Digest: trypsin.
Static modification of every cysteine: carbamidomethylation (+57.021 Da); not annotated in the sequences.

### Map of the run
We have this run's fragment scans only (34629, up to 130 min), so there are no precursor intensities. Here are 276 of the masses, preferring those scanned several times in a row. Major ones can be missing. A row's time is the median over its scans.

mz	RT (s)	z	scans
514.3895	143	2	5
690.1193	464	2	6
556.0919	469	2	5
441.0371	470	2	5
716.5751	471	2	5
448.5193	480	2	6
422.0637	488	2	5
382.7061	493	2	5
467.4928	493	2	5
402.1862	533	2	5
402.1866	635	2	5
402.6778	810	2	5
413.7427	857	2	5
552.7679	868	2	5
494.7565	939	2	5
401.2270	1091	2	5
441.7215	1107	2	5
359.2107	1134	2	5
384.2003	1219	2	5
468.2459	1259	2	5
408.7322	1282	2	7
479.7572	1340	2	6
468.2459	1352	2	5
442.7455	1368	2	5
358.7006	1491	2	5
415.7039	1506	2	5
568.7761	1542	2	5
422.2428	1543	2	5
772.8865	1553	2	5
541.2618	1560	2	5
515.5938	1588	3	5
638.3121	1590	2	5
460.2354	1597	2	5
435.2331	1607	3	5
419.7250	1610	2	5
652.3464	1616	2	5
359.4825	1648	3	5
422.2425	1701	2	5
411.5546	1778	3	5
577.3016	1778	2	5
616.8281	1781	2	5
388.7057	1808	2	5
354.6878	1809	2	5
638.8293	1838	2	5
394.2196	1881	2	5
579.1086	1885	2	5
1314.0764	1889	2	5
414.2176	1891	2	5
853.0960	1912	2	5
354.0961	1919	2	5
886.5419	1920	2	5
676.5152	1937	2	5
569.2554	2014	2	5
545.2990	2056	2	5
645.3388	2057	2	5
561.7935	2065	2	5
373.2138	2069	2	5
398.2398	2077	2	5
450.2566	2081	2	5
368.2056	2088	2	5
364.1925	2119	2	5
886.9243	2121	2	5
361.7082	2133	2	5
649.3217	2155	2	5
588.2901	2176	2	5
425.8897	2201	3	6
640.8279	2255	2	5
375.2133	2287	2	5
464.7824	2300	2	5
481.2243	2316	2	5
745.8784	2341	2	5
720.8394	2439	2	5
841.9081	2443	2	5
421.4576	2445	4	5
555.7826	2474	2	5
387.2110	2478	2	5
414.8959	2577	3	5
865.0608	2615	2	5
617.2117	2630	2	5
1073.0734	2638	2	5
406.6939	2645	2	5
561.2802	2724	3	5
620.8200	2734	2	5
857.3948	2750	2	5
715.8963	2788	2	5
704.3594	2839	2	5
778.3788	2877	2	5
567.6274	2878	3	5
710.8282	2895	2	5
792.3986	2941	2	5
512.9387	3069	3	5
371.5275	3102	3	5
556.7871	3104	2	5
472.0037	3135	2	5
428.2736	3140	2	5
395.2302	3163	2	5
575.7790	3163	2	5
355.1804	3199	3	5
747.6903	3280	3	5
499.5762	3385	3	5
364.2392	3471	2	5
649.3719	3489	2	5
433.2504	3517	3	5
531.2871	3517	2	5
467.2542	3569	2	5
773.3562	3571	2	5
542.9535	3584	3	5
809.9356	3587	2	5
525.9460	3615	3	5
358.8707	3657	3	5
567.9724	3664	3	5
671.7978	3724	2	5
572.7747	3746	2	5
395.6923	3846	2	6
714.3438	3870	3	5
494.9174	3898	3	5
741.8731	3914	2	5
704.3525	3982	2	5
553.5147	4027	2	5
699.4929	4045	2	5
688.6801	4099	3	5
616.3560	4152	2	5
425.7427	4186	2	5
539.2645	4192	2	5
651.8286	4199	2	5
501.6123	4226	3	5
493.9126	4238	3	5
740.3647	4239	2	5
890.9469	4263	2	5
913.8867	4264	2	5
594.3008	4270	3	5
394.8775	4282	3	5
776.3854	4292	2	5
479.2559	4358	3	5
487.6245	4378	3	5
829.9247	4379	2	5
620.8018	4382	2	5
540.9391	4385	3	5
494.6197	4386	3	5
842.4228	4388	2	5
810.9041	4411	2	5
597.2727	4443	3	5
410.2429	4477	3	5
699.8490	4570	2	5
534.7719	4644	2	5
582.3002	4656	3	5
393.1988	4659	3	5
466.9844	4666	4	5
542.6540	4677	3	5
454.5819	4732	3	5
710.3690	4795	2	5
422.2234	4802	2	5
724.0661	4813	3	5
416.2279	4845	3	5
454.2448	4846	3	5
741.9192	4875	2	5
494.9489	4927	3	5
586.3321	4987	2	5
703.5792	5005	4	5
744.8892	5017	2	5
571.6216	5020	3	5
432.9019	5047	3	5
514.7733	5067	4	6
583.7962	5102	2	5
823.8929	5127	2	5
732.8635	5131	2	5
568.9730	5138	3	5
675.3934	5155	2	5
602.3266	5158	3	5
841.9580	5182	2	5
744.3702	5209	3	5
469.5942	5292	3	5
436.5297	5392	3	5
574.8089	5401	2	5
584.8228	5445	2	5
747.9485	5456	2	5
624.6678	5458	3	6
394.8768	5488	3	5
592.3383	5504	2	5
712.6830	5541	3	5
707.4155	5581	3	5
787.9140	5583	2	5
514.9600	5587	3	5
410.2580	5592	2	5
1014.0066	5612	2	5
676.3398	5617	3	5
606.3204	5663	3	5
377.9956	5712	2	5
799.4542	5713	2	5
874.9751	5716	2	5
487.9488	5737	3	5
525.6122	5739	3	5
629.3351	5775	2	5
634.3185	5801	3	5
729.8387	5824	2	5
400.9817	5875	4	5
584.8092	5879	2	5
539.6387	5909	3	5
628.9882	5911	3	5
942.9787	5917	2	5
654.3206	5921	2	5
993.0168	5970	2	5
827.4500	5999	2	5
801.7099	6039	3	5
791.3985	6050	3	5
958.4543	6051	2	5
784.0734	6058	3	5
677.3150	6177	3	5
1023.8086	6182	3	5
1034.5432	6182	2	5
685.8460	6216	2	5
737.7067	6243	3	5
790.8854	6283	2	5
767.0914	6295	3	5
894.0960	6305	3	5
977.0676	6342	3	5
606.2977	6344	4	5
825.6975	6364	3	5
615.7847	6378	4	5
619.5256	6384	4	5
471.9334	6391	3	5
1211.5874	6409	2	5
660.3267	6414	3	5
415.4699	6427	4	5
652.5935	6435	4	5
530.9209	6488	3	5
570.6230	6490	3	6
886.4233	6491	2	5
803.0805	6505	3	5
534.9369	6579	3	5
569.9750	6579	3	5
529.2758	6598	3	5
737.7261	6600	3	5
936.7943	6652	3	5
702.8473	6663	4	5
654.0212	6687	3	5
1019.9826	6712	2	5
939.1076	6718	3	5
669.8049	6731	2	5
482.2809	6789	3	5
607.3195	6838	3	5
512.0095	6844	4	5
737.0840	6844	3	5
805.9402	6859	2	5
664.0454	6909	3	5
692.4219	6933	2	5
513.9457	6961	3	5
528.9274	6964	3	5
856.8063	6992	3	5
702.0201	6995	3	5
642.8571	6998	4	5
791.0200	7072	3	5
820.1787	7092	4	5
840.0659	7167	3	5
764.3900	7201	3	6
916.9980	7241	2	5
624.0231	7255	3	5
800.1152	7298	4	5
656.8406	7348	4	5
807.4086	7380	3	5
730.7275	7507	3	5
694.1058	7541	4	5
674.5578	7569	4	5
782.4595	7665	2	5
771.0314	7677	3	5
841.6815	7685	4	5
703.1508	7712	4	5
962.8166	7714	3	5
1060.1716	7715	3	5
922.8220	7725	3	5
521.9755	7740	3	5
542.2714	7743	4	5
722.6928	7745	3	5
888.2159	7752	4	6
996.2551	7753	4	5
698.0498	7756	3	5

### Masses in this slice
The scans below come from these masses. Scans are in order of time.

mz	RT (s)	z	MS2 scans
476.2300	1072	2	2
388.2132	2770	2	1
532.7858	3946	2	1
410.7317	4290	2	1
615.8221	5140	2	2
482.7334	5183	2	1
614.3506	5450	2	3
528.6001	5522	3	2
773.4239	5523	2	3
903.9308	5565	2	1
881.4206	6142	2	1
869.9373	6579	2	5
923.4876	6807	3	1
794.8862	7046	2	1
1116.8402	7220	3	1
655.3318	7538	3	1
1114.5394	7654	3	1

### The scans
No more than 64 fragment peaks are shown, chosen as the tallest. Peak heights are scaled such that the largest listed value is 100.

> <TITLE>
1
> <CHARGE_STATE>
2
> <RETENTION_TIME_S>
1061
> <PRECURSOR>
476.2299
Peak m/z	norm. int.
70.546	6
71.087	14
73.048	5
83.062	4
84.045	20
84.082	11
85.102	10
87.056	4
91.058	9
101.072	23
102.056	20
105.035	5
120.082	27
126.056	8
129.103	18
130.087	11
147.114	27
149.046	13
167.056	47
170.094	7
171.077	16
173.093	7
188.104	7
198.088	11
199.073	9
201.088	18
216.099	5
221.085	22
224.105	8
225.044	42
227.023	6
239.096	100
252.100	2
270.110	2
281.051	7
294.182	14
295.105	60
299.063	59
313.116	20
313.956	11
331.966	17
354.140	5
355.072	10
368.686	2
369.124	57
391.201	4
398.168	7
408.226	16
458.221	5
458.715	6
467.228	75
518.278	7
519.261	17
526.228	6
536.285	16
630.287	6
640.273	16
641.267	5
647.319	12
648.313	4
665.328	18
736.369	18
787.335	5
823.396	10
Marked peaks: y1 at 147.114 | y2 at 294.182 | y3 at 408.226 | y4 at 536.285 | y5 at 665.328 | y6 at 736.369 | y6^2 at 368.686 | y7 at 823.396 | b2 at 216.099 | y1-H2O at 129.103 | y1-NH3 at 130.087 | y3-NH3 at 391.201 | y4-H2O at 518.278 | y4-NH3 at 519.261 | y5-H2O at 647.319 | b2-H2O at 198.088 | b2-NH3 at 199.073 | b3-NH3 at 270.110 | b4-H2O at 398.168 | b5-H2O at 526.228 | b6-H2O at 640.273 | b7-H2O at 787.335 | a1 at 101.072 | a2 at 188.104 | prec-H2O^2 at 467.228 | imm. E-H2O at 84.045 | imm. K-NH3 at 84.082 | imm. N at 87.056 | imm. E at 102.056 | imm. F at 120.082
Best match: QSAEQNFK
Chance of being right: 0.99
Could also be: none

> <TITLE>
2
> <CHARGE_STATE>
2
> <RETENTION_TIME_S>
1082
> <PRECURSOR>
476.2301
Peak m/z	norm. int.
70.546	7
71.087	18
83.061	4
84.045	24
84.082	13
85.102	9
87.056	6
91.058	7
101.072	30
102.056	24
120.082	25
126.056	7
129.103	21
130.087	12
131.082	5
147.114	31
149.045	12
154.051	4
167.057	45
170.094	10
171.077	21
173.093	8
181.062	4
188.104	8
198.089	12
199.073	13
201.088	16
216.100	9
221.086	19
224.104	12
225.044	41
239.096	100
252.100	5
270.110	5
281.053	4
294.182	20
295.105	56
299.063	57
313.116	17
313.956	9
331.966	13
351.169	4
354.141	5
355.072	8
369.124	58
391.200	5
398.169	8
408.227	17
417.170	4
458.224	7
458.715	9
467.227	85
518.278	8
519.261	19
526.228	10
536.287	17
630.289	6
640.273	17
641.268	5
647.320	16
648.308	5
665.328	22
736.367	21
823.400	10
The same precursor as scan 1 and at about the same time. The peaks in common include that scan's b2, y1, y2, y3, y4, y5, y6 and y7.
Marked peaks: y1 at 147.114 | y2 at 294.182 | y3 at 408.227 | y4 at 536.287 | y5 at 665.328 | y6 at 736.367 | y7 at 823.400 | b2 at 216.100 | y1-H2O at 129.103 | y1-NH3 at 130.087 | y3-NH3 at 391.200 | y4-H2O at 518.278 | y4-NH3 at 519.261 | y5-H2O at 647.320 | y5-NH3 at 648.308 | b2-H2O at 198.089 | b2-NH3 at 199.073 | b3-NH3 at 270.110 | b4-H2O at 398.169 | b5-H2O at 526.228 | b6-H2O at 640.273 | a1 at 101.072 | a2 at 188.104 | prec-H2O^2 at 467.227 | imm. E-H2O at 84.045 | imm. K-NH3 at 84.082 | imm. N at 87.056 | imm. E at 102.056 | imm. F at 120.082
Best match: QSAEQNFK
Chance of being right: 0.99
Could also be: none

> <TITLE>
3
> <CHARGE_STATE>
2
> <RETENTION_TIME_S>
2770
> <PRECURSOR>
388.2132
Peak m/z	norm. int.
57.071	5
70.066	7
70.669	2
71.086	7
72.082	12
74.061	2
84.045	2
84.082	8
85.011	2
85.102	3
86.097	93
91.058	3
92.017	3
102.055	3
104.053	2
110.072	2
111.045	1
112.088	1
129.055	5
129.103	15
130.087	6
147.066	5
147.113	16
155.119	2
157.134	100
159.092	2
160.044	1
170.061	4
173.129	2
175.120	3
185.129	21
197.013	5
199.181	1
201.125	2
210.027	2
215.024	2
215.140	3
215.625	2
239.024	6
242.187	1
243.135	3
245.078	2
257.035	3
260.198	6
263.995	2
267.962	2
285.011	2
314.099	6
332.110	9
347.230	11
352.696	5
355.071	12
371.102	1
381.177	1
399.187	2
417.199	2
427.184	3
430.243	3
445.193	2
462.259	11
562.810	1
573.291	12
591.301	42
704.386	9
Marked peaks: y1 at 147.113 | y2 at 260.198 | y3 at 347.230 | y4 at 462.259 | y5 at 591.301 | y6 at 704.386 | y6^2 at 352.696 | b2 at 185.129 | y1-H2O at 129.103 | y1-NH3 at 130.087 | y2-H2O at 242.187 | y5-H2O at 573.291 | a2 at 157.134 | internal-SL-CO at 173.129 | internal-SL at 201.125 | internal-LE-CO at 215.140 | internal-LE at 243.135 | internal-ED at 245.078 | internal-EDS-H2O at 314.099 | internal-EDS at 332.110 | internal-LEDS at 445.193 | imm. E-H2O at 84.045 | imm. K-NH3 at 84.082 | imm. L/I at 86.097 | imm. E at 102.055
Best match: ALEDSLK
Chance of being right: 0.98
Could also be: none

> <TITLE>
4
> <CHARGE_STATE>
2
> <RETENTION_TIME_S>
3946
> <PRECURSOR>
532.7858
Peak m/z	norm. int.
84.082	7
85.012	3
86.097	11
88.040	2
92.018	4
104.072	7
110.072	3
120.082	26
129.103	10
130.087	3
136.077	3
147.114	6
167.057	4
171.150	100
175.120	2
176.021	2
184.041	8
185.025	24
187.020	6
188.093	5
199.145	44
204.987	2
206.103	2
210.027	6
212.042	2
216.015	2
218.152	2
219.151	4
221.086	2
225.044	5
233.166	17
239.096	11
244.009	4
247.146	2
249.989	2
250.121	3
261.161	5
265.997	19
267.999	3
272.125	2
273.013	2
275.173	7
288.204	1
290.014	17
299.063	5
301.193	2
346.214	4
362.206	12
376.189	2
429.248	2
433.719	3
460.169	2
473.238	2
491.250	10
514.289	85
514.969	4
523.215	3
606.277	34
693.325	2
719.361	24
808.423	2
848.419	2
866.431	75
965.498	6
Marked peaks: y1 at 147.114 | y2 at 218.152 | y3 at 275.173 | y4 at 362.206 | y5 at 491.250 | y6 at 606.277 | y7 at 719.361 | y8 at 866.431 | y8^2 at 433.719 | y9 at 965.498 | b2 at 199.145 | b3 at 346.214 | y1-H2O at 129.103 | y1-NH3 at 130.087 | y5-H2O at 473.238 | y8-H2O at 848.419 | a2 at 171.150 | internal-VF-CO at 219.151 | internal-FI-CO at 233.166 | internal-VF at 247.146 | internal-FI at 261.161 | internal-FID at 376.189 | imm. K-NH3 at 84.082 | imm. L/I at 86.097 | imm. D at 88.040 | imm. F at 120.082
Best match: VVFIDESGAK
Chance of being right: 0.99
Could also be: none

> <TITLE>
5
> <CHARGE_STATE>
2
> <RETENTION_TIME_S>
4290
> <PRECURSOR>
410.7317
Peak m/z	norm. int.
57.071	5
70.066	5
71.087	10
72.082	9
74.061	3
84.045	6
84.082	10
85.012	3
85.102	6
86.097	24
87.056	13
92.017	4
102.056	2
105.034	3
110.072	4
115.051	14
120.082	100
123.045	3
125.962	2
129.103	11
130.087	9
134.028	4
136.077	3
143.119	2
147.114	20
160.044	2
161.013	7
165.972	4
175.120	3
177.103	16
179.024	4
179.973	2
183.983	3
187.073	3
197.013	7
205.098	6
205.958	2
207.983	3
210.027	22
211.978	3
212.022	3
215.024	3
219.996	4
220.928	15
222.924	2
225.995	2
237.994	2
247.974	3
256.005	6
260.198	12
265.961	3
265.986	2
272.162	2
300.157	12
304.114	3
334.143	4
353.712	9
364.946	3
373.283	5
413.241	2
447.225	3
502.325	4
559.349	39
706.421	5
Marked peaks: y1 at 147.114 | y2 at 260.198 | y3 at 373.283 | y4 at 502.325 | y5 at 559.349 | y6 at 706.421 | y6^2 at 353.712 | b2 at 115.051 | y1-H2O at 129.103 | y1-NH3 at 130.087 | a2 at 87.056 | internal-GF-CO at 177.103 | internal-GE at 187.073 | internal-GF at 205.098 | internal-GEI at 300.157 | internal-FGE at 334.143 | internal-GEIL at 413.241 | internal-FGEI at 447.225 | imm. E-H2O at 84.045 | imm. K-NH3 at 84.082 | imm. L/I at 86.097 | imm. E at 102.056 | imm. F at 120.082
Best match: GGFGEILK
Chance of being right: 0.99
Could also be: none

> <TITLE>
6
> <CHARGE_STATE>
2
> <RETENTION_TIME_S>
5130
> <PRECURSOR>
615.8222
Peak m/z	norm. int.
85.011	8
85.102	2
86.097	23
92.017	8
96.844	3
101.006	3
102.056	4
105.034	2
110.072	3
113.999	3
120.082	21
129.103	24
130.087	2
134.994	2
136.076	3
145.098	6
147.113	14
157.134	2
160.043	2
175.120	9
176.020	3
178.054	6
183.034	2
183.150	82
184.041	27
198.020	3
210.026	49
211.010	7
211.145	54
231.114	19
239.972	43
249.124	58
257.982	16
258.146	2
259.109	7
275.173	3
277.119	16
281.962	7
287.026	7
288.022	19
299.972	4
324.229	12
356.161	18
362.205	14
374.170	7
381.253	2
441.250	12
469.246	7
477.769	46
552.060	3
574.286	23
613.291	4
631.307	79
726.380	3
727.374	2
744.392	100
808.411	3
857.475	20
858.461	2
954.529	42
Marked peaks: y1 at 147.113 | y2 at 275.173 | y3 at 362.205 | y5 at 574.286 | y6 at 631.307 | y7 at 744.392 | y8 at 857.475 | y9 at 954.529 | y9^2 at 477.769 | b2 at 277.119 | b3 at 374.170 | y1-H2O at 129.103 | y1-NH3 at 130.087 | y2-NH3 at 258.146 | y6-H2O at 613.291 | y7-H2O at 726.380 | b2-H2O at 259.109 | b3-H2O at 356.161 | b4-H2O at 469.246 | a1 at 102.056 | a2 at 249.124 | internal-PI-CO at 183.150 | internal-PI at 211.145 | internal-PIL at 324.229 | internal-PILG at 381.253 | imm. L/I at 86.097 | imm. F at 120.082
Best match: EFPILGPDSQK
Chance of being right: 0.99
Could also be: none

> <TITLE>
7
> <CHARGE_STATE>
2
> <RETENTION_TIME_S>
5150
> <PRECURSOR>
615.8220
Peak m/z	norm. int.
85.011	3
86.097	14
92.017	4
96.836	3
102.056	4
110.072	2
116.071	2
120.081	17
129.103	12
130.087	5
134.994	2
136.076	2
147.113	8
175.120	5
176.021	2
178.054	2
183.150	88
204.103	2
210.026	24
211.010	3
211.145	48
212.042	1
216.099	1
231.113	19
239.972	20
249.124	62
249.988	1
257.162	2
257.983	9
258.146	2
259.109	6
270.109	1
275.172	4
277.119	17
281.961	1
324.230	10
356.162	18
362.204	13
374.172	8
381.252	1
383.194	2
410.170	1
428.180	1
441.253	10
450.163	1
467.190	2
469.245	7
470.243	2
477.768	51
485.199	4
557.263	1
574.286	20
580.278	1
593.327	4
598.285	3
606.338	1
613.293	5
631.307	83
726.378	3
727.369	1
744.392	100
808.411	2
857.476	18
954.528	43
Same precursor as scan 6 and at about the same time. Shared peaks include scan 6's y2, y3, y5, y6, y7, y8, y9 and y9^2.
Marked peaks: y1 at 147.113 | y2 at 275.172 | y3 at 362.204 | y5 at 574.286 | y6 at 631.307 | y7 at 744.392 | y8 at 857.476 | y9 at 954.528 | y9^2 at 477.768 | b2 at 277.119 | b3 at 374.172 | y1-H2O at 129.103 | y1-NH3 at 130.087 | y2-H2O at 257.162 | y2-NH3 at 258.146 | y5-NH3 at 557.263 | y6-H2O at 613.293 | y7-H2O at 726.378 | y7-NH3 at 727.369 | b2-H2O at 259.109 | b3-H2O at 356.162 | b4-H2O at 469.245 | a1 at 102.056 | a2 at 249.124 | internal-PI-CO at 183.150 | internal-PI at 211.145 | internal-SQ at 216.099 | internal-GPD at 270.109 | internal-PIL at 324.230 | internal-PILG at 381.252 | internal-LGPD at 383.194 | internal-PDSQ at 428.180 | internal-PILGPD at 593.327 | imm. L/I at 86.097 | imm. F at 120.081
Best match: EFPILGPDSQK
Chance of being right: 0.99
Could also be: none

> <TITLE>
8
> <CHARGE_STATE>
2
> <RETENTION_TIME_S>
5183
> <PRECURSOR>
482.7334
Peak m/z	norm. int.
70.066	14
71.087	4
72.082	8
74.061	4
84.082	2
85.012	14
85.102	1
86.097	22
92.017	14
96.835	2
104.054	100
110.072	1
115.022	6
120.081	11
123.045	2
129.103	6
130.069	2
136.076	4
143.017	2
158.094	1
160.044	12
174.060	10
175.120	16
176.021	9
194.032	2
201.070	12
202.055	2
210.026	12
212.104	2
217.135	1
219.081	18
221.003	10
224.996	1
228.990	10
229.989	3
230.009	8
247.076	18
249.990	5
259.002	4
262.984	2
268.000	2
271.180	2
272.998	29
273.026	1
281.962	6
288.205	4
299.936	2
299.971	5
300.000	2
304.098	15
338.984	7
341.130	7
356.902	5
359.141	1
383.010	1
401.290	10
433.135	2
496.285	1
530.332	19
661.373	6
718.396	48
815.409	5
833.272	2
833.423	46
Marked peaks: y1 at 175.120 | y2 at 288.205 | y3 at 401.290 | y4 at 530.332 | y5 at 661.373 | y6 at 718.396 | y7 at 833.423 | b2 at 247.076 | b3 at 304.098 | y1-NH3 at 158.094 | y2-NH3 at 271.180 | y7-H2O at 815.409 | a2 at 219.081 | imm. L/I at 86.097 | imm. M at 104.054
Best match: MDGMELLR
Chance of being right: 0.99
Could also be: none

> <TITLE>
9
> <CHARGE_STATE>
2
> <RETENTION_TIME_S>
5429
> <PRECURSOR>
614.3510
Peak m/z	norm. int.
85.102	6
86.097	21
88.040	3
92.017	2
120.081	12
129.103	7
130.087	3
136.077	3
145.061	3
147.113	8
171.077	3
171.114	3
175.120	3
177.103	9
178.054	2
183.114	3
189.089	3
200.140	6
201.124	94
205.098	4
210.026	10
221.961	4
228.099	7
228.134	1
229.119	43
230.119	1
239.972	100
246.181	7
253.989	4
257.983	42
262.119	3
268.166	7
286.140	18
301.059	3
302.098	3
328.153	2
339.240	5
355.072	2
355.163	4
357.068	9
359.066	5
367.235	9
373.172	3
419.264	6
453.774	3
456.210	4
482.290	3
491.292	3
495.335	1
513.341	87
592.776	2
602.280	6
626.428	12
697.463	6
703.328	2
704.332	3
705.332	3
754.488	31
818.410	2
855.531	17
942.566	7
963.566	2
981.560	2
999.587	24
Marked peaks: y1 at 147.113 | y2 at 246.181 | y5 at 513.341 | y6 at 626.428 | y7 at 697.463 | y8 at 754.488 | y9 at 855.531 | y10 at 942.566 | y11 at 999.587 | b2 at 229.119 | b3 at 286.140 | b4 at 373.172 | b7 at 602.280 | y1-H2O at 129.103 | y1-NH3 at 130.087 | y9-H2O^2 at 419.264 | y11-H2O^2 at 491.292 | b4-H2O at 355.163 | b5-H2O at 456.210 | a1 at 88.040 | a2 at 201.124 | internal-GS at 145.061 | internal-ST-H2O at 171.077 | internal-LG at 171.114 | internal-ST at 189.089 | internal-IPG at 268.166 | internal-PGLV at 367.235 | imm. L/I at 86.097
Best match: DLGSTGAIPGLVK
Chance of being right: 0.99
Could also be: none

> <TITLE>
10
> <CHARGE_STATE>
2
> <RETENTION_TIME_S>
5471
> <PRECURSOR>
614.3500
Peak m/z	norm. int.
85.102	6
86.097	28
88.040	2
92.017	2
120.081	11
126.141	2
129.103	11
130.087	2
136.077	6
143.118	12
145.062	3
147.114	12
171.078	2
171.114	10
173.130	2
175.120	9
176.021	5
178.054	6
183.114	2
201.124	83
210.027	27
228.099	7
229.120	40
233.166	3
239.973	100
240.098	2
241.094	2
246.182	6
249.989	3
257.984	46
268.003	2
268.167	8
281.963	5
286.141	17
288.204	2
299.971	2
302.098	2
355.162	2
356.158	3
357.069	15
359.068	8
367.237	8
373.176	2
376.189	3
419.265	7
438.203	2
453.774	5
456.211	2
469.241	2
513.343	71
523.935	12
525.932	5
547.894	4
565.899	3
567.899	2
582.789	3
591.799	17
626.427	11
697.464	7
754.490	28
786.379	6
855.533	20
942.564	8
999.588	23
Same precursor as scan 9. Recurring here: scan 9's y2, y5, y6, y7, y8, y9, y10 and y11.
Marked peaks: y1 at 147.114 | y2 at 246.182 | y5 at 513.343 | y6 at 626.427 | y7 at 697.464 | y8 at 754.490 | y9 at 855.533 | y10 at 942.564 | y11 at 999.588 | b2 at 229.120 | b3 at 286.141 | b4 at 373.176 | y1-H2O at 129.103 | y1-NH3 at 130.087 | y9-H2O^2 at 419.265 | b4-H2O at 355.162 | b5-H2O at 456.211 | a1 at 88.040 | a2 at 201.124 | internal-LG-CO at 143.118 | internal-GS at 145.062 | internal-LG at 171.114 | internal-IPG at 268.167 | internal-PGLV at 367.237 | imm. L/I at 86.097
Best match: DLGSTGAIPGLVK
Chance of being right: 0.99
Could also be: none

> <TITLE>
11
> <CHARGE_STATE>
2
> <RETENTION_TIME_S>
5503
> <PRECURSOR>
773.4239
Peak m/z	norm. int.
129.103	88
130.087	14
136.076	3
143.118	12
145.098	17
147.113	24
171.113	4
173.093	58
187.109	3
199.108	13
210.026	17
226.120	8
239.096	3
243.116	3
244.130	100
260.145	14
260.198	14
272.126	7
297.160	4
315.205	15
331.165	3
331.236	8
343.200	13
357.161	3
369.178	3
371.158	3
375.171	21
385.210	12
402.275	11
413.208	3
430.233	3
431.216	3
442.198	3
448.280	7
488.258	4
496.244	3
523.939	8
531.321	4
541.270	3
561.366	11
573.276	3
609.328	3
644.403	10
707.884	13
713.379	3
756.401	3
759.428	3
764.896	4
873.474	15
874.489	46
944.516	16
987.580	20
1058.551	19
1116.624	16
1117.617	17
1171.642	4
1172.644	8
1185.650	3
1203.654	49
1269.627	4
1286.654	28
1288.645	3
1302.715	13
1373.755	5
Marked peaks: y1 at 147.113 | y2 at 260.198 | y4 at 448.280 | y5 at 561.366 | y8 at 874.489 | y9 at 987.580 | y10 at 1116.624 | y11 at 1203.654 | y12 at 1302.715 | y13 at 1373.755 | b2 at 173.093 | b3 at 244.130 | b4 at 343.200 | b5 at 430.233 | b13 at 1286.654 | y1-H2O at 129.103 | y1-NH3 at 130.087 | y11-H2O at 1185.650 | b3-H2O at 226.120 | b6-H2O at 541.270 | a2 at 145.098 | a4 at 315.205 | internal-AV-CO at 143.118 | internal-AV at 171.113 | internal-VS at 187.109 | internal-TP at 199.108 | internal-PDLS at 413.208 | internal-SELT at 431.216
Best match: TAAVSELTPDLSTIK
Chance of being right: 0.98
Could also be: none
Looks chimeric with: MKDLNANDIEAAIK [z=2] - b2 at 260.145 | y3 at 331.236 | b3 at 375.171 | y4 at 402.275 | b4 at 488.258 | y6 at 644.403 | y7 at 759.428 | y8 at 873.474 | y9 at 944.516 | y10 at 1058.551 | y11 at 1171.642

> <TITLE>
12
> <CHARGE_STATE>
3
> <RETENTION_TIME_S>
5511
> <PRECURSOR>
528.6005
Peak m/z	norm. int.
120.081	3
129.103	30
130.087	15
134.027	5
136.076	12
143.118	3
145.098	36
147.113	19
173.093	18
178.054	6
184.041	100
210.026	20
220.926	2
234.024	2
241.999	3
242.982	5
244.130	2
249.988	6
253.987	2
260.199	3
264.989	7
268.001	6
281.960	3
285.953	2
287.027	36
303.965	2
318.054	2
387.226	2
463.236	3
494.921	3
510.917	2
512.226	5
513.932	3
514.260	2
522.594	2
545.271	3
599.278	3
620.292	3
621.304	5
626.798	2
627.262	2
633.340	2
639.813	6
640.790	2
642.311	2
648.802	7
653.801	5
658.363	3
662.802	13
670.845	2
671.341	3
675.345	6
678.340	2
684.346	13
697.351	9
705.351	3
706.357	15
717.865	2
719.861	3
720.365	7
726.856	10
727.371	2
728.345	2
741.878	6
Relative to scan 11, the neutral mass is about 37.95 Da heavier. The peaks in common include that scan's b2, b3, y1 and y2.
Marked peaks: y1 at 147.113 | y2 at 260.199 | y7^2 at 387.226 | y11^2 at 621.304 | y12^2 at 670.845 | y13^2 at 706.357 | y14^2 at 741.878 | y14^3 at 494.921 | b2 at 173.093 | b3 at 244.130 | y1-H2O at 129.103 | y1-NH3 at 130.087 | y13-H2O^2 at 697.351 | a2 at 145.098 | prec-H2O^3 at 522.594 | y12^2 iso1 at 671.341
Best match: TAAVSELTPDLSTIK plus a calcium ion in place of two protons (+37.947 Da), site not determined
Chance of being right: 0.90
Could also be: none

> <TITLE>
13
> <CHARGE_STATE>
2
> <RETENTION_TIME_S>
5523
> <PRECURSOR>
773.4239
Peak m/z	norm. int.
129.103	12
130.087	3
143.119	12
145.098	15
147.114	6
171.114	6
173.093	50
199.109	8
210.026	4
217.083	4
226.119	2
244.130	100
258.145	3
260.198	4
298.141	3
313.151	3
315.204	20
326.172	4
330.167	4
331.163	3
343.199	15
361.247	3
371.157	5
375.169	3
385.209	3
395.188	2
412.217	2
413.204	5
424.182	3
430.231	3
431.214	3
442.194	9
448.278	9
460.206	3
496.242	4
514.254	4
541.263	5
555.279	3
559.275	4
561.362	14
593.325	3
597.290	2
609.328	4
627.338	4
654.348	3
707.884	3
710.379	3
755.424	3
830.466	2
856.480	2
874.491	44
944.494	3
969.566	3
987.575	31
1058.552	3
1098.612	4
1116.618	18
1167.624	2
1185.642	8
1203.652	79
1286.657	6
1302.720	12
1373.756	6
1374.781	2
The same precursor as scan 11 and at about the same time. The peaks in common include scan 11's y4, y5, y8, y9, y10, y11, y12 and y13.
Marked peaks: y1 at 147.114 | y2 at 260.198 | y3 at 361.247 | y4 at 448.278 | y5 at 561.362 | y8 at 874.491 | y9 at 987.575 | y10 at 1116.618 | y11 at 1203.652 | y12 at 1302.720 | y13 at 1373.756 | b2 at 173.093 | b3 at 244.130 | b4 at 343.199 | b5 at 430.231 | b6 at 559.275 | b13 at 1286.657 | y1-H2O at 129.103 | y1-NH3 at 130.087 | y8-H2O at 856.480 | y9-H2O at 969.566 | y10-H2O at 1098.612 | y11-H2O at 1185.642 | y11-H2O^2 at 593.325 | b3-H2O at 226.119 | b5-H2O at 412.217 | b6-H2O at 541.263 | b7-H2O at 654.348 | a2 at 145.098 | a4 at 315.204 | internal-AV-CO at 143.119 | internal-AV at 171.114 | internal-TP at 199.109 | internal-SE at 217.083 | internal-AVS at 258.145 | internal-PDL at 326.172 | internal-SEL at 330.167 | internal-PDLS at 413.204 | internal-SELT at 431.214 | internal-PDLST at 514.254 | internal-PDLSTI at 627.338
Best match: TAAVSELTPDLSTIK
Chance of being right: 0.99
Could also be: none

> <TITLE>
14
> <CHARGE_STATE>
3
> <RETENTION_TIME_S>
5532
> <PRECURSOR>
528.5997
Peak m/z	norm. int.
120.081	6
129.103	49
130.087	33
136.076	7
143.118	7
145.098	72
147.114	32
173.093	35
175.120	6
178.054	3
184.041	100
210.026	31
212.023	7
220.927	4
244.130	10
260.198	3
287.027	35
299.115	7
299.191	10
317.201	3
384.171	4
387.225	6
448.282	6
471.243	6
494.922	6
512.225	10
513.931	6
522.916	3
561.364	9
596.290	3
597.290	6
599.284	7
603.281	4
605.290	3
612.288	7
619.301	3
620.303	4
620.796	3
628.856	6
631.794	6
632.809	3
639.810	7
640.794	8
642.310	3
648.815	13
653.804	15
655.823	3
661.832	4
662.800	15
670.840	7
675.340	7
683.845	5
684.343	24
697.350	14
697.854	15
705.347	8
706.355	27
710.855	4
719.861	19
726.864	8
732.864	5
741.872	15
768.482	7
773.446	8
Same precursor as scan 12 and at about the same time. Shared peaks include scan 12's b3, y1, y2, y7^2, y12^2, y13^2, y14^2 and y14^3.
Marked peaks: y1 at 147.114 | y2 at 260.198 | y4 at 448.282 | y5 at 561.364 | y7 at 773.446 | y7^2 at 387.225 | y12^2 at 670.840 | y13^2 at 706.355 | y13^3 at 471.243 | y14^2 at 741.872 | y14^3 at 494.922 | b2 at 173.093 | b3 at 244.130 | y1-H2O at 129.103 | y1-NH3 at 130.087 | y12-H2O^2 at 661.832 | y13-H2O^2 at 697.350 | y14-H2O^2 at 732.864 | a2 at 145.098 | y13-H2O^2 iso1 at 697.854
Best match: TAAVSELTPDLSTIK plus a calcium ion in place of two protons (+37.947 Da), site not determined
Chance of being right: 0.90
Could also be: none

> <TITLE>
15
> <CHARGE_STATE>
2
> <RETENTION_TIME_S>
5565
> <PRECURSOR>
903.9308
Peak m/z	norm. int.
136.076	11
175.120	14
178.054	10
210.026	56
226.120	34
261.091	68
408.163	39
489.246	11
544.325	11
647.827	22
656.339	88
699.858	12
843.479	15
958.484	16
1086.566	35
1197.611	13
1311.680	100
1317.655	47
Marked peaks: y1 at 175.120 | y5 at 544.325 | y8 at 843.479 | y10 at 1086.566 | y12 at 1311.680 | y12^2 at 656.339 | y13^2 at 699.858 | b2 at 261.091 | b3 at 408.163 | y11-NH3 at 1197.611 | y12-NH3^2 at 647.827 | internal-PQ at 226.120
Best match: MEFSPQQDDALQAVAR selected as M+1
Chance of being right: 0.99
Could also be: none

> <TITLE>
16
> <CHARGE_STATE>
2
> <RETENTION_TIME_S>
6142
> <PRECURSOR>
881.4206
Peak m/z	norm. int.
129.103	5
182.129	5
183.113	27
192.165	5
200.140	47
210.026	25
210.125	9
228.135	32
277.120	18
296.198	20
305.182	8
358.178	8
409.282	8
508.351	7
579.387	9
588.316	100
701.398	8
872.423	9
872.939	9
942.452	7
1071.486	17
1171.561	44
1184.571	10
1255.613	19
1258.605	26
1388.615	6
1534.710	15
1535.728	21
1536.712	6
Marked peaks: no assignments
Best match: no peptide assigned

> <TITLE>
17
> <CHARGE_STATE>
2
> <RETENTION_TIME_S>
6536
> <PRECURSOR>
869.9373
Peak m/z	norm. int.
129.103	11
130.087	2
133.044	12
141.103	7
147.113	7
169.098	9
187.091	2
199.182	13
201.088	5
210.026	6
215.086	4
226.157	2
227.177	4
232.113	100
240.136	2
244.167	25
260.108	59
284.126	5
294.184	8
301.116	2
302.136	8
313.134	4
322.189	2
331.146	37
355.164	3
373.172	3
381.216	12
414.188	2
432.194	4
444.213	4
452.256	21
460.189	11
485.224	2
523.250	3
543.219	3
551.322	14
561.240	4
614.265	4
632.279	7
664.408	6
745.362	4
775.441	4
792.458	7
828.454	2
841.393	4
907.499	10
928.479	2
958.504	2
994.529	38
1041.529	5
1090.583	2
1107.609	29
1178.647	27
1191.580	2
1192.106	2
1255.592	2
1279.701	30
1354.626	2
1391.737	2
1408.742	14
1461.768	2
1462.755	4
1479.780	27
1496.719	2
Marked peaks: y1 at 147.113 | y2 at 294.184 | y3 at 381.216 | y4 at 452.256 | y5 at 551.322 | y6 at 664.408 | y7 at 792.458 | y8 at 907.499 | y9 at 994.529 | y10 at 1107.609 | y11 at 1178.647 | y12 at 1279.701 | y13 at 1408.742 | y14 at 1479.780 | b2 at 260.108 | b3 at 331.146 | b4 at 460.189 | b5 at 561.240 | b6 at 632.279 | b7 at 745.362 | y1-H2O at 129.103 | y1-NH3 at 130.087 | y7-NH3 at 775.441 | y10-NH3 at 1090.583 | y14-H2O at 1461.768 | y14-NH3 at 1462.755 | b3-H2O at 313.134 | b5-H2O at 543.219 | b6-H2O at 614.265 | a1 at 133.044 | a2 at 232.113 | a4 at 432.194 | internal-AE at 201.088 | internal-AET-H2O at 284.126 | internal-AET at 302.136 | internal-AETA at 373.172 | internal-LSDQ at 444.213
Best match: CVAETALSDQLVASFK
Chance of being right: 0.99
Could also be: none

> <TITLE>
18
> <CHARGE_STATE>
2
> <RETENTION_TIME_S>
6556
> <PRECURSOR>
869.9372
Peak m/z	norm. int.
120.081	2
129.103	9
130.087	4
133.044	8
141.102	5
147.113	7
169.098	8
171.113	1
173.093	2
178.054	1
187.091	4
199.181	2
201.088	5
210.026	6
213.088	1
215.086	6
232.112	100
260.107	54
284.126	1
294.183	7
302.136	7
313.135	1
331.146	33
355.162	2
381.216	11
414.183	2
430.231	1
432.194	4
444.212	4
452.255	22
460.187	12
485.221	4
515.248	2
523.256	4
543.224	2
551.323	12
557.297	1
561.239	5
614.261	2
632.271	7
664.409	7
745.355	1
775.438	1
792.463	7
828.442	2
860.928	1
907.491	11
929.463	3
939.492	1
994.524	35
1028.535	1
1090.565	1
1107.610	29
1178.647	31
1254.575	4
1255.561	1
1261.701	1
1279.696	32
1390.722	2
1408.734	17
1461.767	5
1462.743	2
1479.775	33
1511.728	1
Same precursor as scan 17 and at about the same time. Recurring here: scan 17's y7, y8, y9, y10, y11, y12, y13 and y14.
Marked peaks: y1 at 147.113 | y2 at 294.183 | y3 at 381.216 | y4 at 452.255 | y5 at 551.323 | y6 at 664.409 | y7 at 792.463 | y8 at 907.491 | y9 at 994.524 | y10 at 1107.610 | y11 at 1178.647 | y12 at 1279.696 | y13 at 1408.734 | y14 at 1479.775 | b2 at 260.107 | b3 at 331.146 | b4 at 460.187 | b5 at 561.239 | b6 at 632.271 | b7 at 745.355 | y1-H2O at 129.103 | y1-NH3 at 130.087 | y7-NH3 at 775.438 | y13-H2O at 1390.722 | y14-H2O at 1461.767 | y14-NH3 at 1462.743 | b3-H2O at 313.135 | b5-H2O at 543.224 | b6-H2O at 614.261 | a1 at 133.044 | a2 at 232.112 | a4 at 432.194 | prec-H2O^2 at 860.928 | internal-VA at 171.113 | internal-TA at 173.093 | internal-AE at 201.088 | internal-AET-H2O at 284.126 | internal-AET at 302.136 | internal-LSDQ at 444.212 | imm. F at 120.081
Best match: CVAETALSDQLVASFK
Chance of being right: 0.99
Could also be: none

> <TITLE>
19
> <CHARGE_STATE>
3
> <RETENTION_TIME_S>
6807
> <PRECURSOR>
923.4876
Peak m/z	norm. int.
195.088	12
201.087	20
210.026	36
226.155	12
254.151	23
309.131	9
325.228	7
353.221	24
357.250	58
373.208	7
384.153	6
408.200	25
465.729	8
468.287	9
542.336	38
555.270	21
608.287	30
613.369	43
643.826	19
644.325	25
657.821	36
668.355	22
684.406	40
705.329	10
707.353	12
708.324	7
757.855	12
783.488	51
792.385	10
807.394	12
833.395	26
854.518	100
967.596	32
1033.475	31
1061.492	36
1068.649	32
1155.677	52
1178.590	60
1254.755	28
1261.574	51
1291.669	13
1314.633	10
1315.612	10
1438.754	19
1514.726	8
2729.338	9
Marked peaks: y3 at 357.250 | y5 at 542.336 | y6 at 613.369 | y7 at 684.406 | y9 at 854.518 | y10 at 967.596 | y11 at 1068.649 | y12 at 1155.677 | y13 at 1254.755 | b2 at 201.087 | b11 at 1033.475 | b13 at 1261.574 | b15^2 at 708.324 | b16 at 1514.726 | b16^2 at 757.855 | b17^2 at 807.394 | y4-NH3 at 468.287 | internal-PGV at 254.151 | internal-PGVV at 353.221 | internal-STLA at 373.208 | internal-PGND at 384.153
Best match: AEPGNDAHIGAPMPGVVSTLAVAAGQPIK
Chance of being right: 0.99
Could also be: none

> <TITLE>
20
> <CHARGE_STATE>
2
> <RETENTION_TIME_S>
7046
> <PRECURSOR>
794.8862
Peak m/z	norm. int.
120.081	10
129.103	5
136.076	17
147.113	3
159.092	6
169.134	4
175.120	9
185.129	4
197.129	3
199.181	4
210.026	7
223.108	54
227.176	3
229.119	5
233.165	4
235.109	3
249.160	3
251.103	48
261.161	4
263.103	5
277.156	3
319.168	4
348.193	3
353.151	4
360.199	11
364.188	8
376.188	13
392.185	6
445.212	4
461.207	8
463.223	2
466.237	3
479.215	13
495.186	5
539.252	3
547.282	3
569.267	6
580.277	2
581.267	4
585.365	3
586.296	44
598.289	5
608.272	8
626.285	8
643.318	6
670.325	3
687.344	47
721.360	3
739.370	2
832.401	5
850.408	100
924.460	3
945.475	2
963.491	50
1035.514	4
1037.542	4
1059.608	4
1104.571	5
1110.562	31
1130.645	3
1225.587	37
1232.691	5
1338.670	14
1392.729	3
Marked peaks: y1 at 175.120 | y3 at 360.199 | y5 at 586.296 | y6 at 687.344 | y7 at 850.408 | y8 at 963.491 | y9 at 1110.562 | y10 at 1225.587 | y11 at 1338.670 | b2 at 251.103 | b3 at 364.188 | b4 at 479.215 | b5 at 626.285 | b6 at 739.370 | y5-NH3 at 569.267 | y7-H2O at 832.401 | y8-H2O at 945.475 | b4-H2O at 461.207 | b5-H2O at 608.272 | b6-H2O at 721.360 | a2 at 223.108 | a5 at 598.289 | internal-LD at 229.119 | internal-FI-CO at 233.165 | internal-DF-CO at 235.109 | internal-YL-CO at 249.160 | internal-FI at 261.161 | internal-DF at 263.103 | internal-YL at 277.156 | internal-LDF at 376.188 | internal-YLD at 392.185 | internal-YLDF at 539.252 | imm. F at 120.081 | imm. Y at 136.076
Best match: SYLDFIYTPEGQR
Chance of being right: 0.50
Could also be: SYLDFLYTPEGQR, 0.50
I/L variants: identical fragment masses.

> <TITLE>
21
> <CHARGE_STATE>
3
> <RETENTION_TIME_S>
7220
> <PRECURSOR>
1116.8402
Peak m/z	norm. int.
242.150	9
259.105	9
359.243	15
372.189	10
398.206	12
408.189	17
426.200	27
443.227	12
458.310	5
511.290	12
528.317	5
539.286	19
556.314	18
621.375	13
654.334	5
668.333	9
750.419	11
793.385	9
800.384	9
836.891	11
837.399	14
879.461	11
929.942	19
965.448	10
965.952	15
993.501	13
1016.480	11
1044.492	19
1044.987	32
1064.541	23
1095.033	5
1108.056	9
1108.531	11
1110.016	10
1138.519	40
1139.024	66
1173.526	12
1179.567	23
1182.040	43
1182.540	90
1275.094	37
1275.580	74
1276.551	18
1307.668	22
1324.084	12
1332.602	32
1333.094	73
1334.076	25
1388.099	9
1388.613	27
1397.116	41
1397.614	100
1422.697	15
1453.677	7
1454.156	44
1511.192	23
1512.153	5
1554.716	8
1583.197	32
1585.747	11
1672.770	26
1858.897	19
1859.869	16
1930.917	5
Marked peaks: y3 at 359.243 | y4 at 458.310 | y5 at 621.375 | y6 at 750.419 | y7 at 879.461 | y8 at 993.501 | y9 at 1064.541 | y10 at 1179.567 | y11 at 1307.668 | y11^2 at 654.334 | y12 at 1422.697 | y13 at 1585.747 | y13^2 at 793.385 | y14 at 1672.770 | y14^2 at 836.891 | y15 at 1858.897 | y15^2 at 929.942 | y16^2 at 965.448 | y18^2 at 1044.492 | y19^2 at 1110.016 | y20^2 at 1138.519 | y21^2 at 1182.040 | y22^2 at 1275.094 | y23^2 at 1332.602 | y24^2 at 1397.116 | y25^2 at 1453.677 | b3 at 242.150 | b5 at 443.227 | b6 at 556.314 | b8 at 800.384 | y21-NH3^2 at 1173.526 | y23-NH3^2 at 1324.084 | y24-H2O^2 at 1388.099 | y24-NH3^2 at 1388.613 | b5-NH3 at 426.200 | b6-NH3 at 539.286 | b7-NH3 at 668.333 | a6 at 528.317 | internal-GSN at 259.105 | internal-LGSN at 372.189 | y14^2 iso1 at 837.399 | y16^2 iso1 at 965.952 | y18^2 iso1 at 1044.987 | y20^2 iso1 at 1139.024 | y21^2 iso1 at 1182.540 | y23^2 iso1 at 1333.094 | y24^2 iso1 at 1397.614
Best match: ALGSNLEDWSGMGTAWSYDKDANEEYVAIR
Chance of being right: 0.99
Could also be: none

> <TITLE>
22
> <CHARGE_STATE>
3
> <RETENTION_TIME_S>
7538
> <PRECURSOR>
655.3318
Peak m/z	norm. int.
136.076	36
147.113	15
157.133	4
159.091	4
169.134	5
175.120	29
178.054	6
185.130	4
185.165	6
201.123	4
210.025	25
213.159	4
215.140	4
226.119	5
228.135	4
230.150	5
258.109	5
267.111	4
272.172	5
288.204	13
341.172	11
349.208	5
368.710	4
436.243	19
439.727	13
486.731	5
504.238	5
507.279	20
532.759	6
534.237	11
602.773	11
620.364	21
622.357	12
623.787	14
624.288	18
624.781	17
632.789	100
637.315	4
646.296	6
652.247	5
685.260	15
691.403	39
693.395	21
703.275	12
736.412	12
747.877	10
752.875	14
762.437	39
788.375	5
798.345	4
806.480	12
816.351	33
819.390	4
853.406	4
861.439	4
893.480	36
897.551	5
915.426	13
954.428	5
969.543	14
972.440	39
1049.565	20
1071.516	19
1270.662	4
Marked peaks: y1 at 147.113 | y3 at 349.208 | y4 at 436.243 | y5 at 507.279 | y6 at 620.364 | y7 at 691.403 | y8 at 762.437 | y9 at 893.480 | y11 at 1049.565 | b2 at 267.111 | b6 at 703.275 | b7 at 816.351 | b8 at 915.426 | b9 at 972.440 | b9^2 at 486.731 | b10 at 1071.516 | y2-H2O at 230.150 | y13-H2O^2 at 622.357 | b6-H2O at 685.260 | b7-H2O at 798.345 | b9-H2O at 954.428 | internal-AL-CO at 157.133 | internal-AL at 185.130 | internal-LV-CO at 185.165 | internal-LV at 213.159 | imm. Y at 136.076
Best match: EHEGSYLVGVMAALASTTK
Chance of being right: 0.99
Could also be: none

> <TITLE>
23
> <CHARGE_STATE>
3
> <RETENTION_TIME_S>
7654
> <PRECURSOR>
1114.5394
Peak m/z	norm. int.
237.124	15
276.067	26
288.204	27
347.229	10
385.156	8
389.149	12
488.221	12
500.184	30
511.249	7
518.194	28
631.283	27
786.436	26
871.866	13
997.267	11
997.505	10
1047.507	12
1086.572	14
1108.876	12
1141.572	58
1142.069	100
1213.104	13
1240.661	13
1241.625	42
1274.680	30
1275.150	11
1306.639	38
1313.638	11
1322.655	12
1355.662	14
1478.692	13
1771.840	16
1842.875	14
Marked peaks: y3 at 347.229 | y16 at 1771.840 | y17 at 1842.875 | y23^2 at 1213.104 | y24^2 at 1241.625 | y26^2 at 1355.662 | b4 at 518.194 | b5 at 631.283 | b3-H2O at 385.156 | b4-H2O at 500.184 | internal-ICD at 389.149 | internal-CDIV at 488.221
Best match: EICDIVEGPVSAEVAATEYAEMMKEAAVLSK selected as M+1
Chance of being right: 0.60
Could also be: none

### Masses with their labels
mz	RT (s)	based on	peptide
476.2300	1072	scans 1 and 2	QSAEQNFK
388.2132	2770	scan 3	ALEDSLK
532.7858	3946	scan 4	VVFIDESGAK
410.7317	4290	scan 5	GGFGEILK
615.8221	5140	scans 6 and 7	EFPILGPDSQK
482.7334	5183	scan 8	MDGMELLR
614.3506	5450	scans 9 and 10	DLGSTGAIPGLVK
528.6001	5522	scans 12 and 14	TAAVSELTPDLSTIK with a calcium ion in place of two protons (+37.947 Da) (unlocalised)
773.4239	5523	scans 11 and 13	TAAVSELTPDLSTIK
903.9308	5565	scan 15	MEFSPQQDDALQAVAR selected as M+1
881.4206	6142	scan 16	unknown
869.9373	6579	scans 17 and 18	CVAETALSDQLVASFK
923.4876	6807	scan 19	AEPGNDAHIGAPMPGVVSTLAVAAGQPIK
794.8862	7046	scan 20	SYLDFIYTPEGQR (I or L uncertain)
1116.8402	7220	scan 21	ALGSNLEDWSGMGTAWSYDKDANEEYVAIR
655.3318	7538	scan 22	EHEGSYLVGVMAALASTTK
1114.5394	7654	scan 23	EICDIVEGPVSAEVAATEYAEMMKEAAVLSK selected as M+1 (uncertain)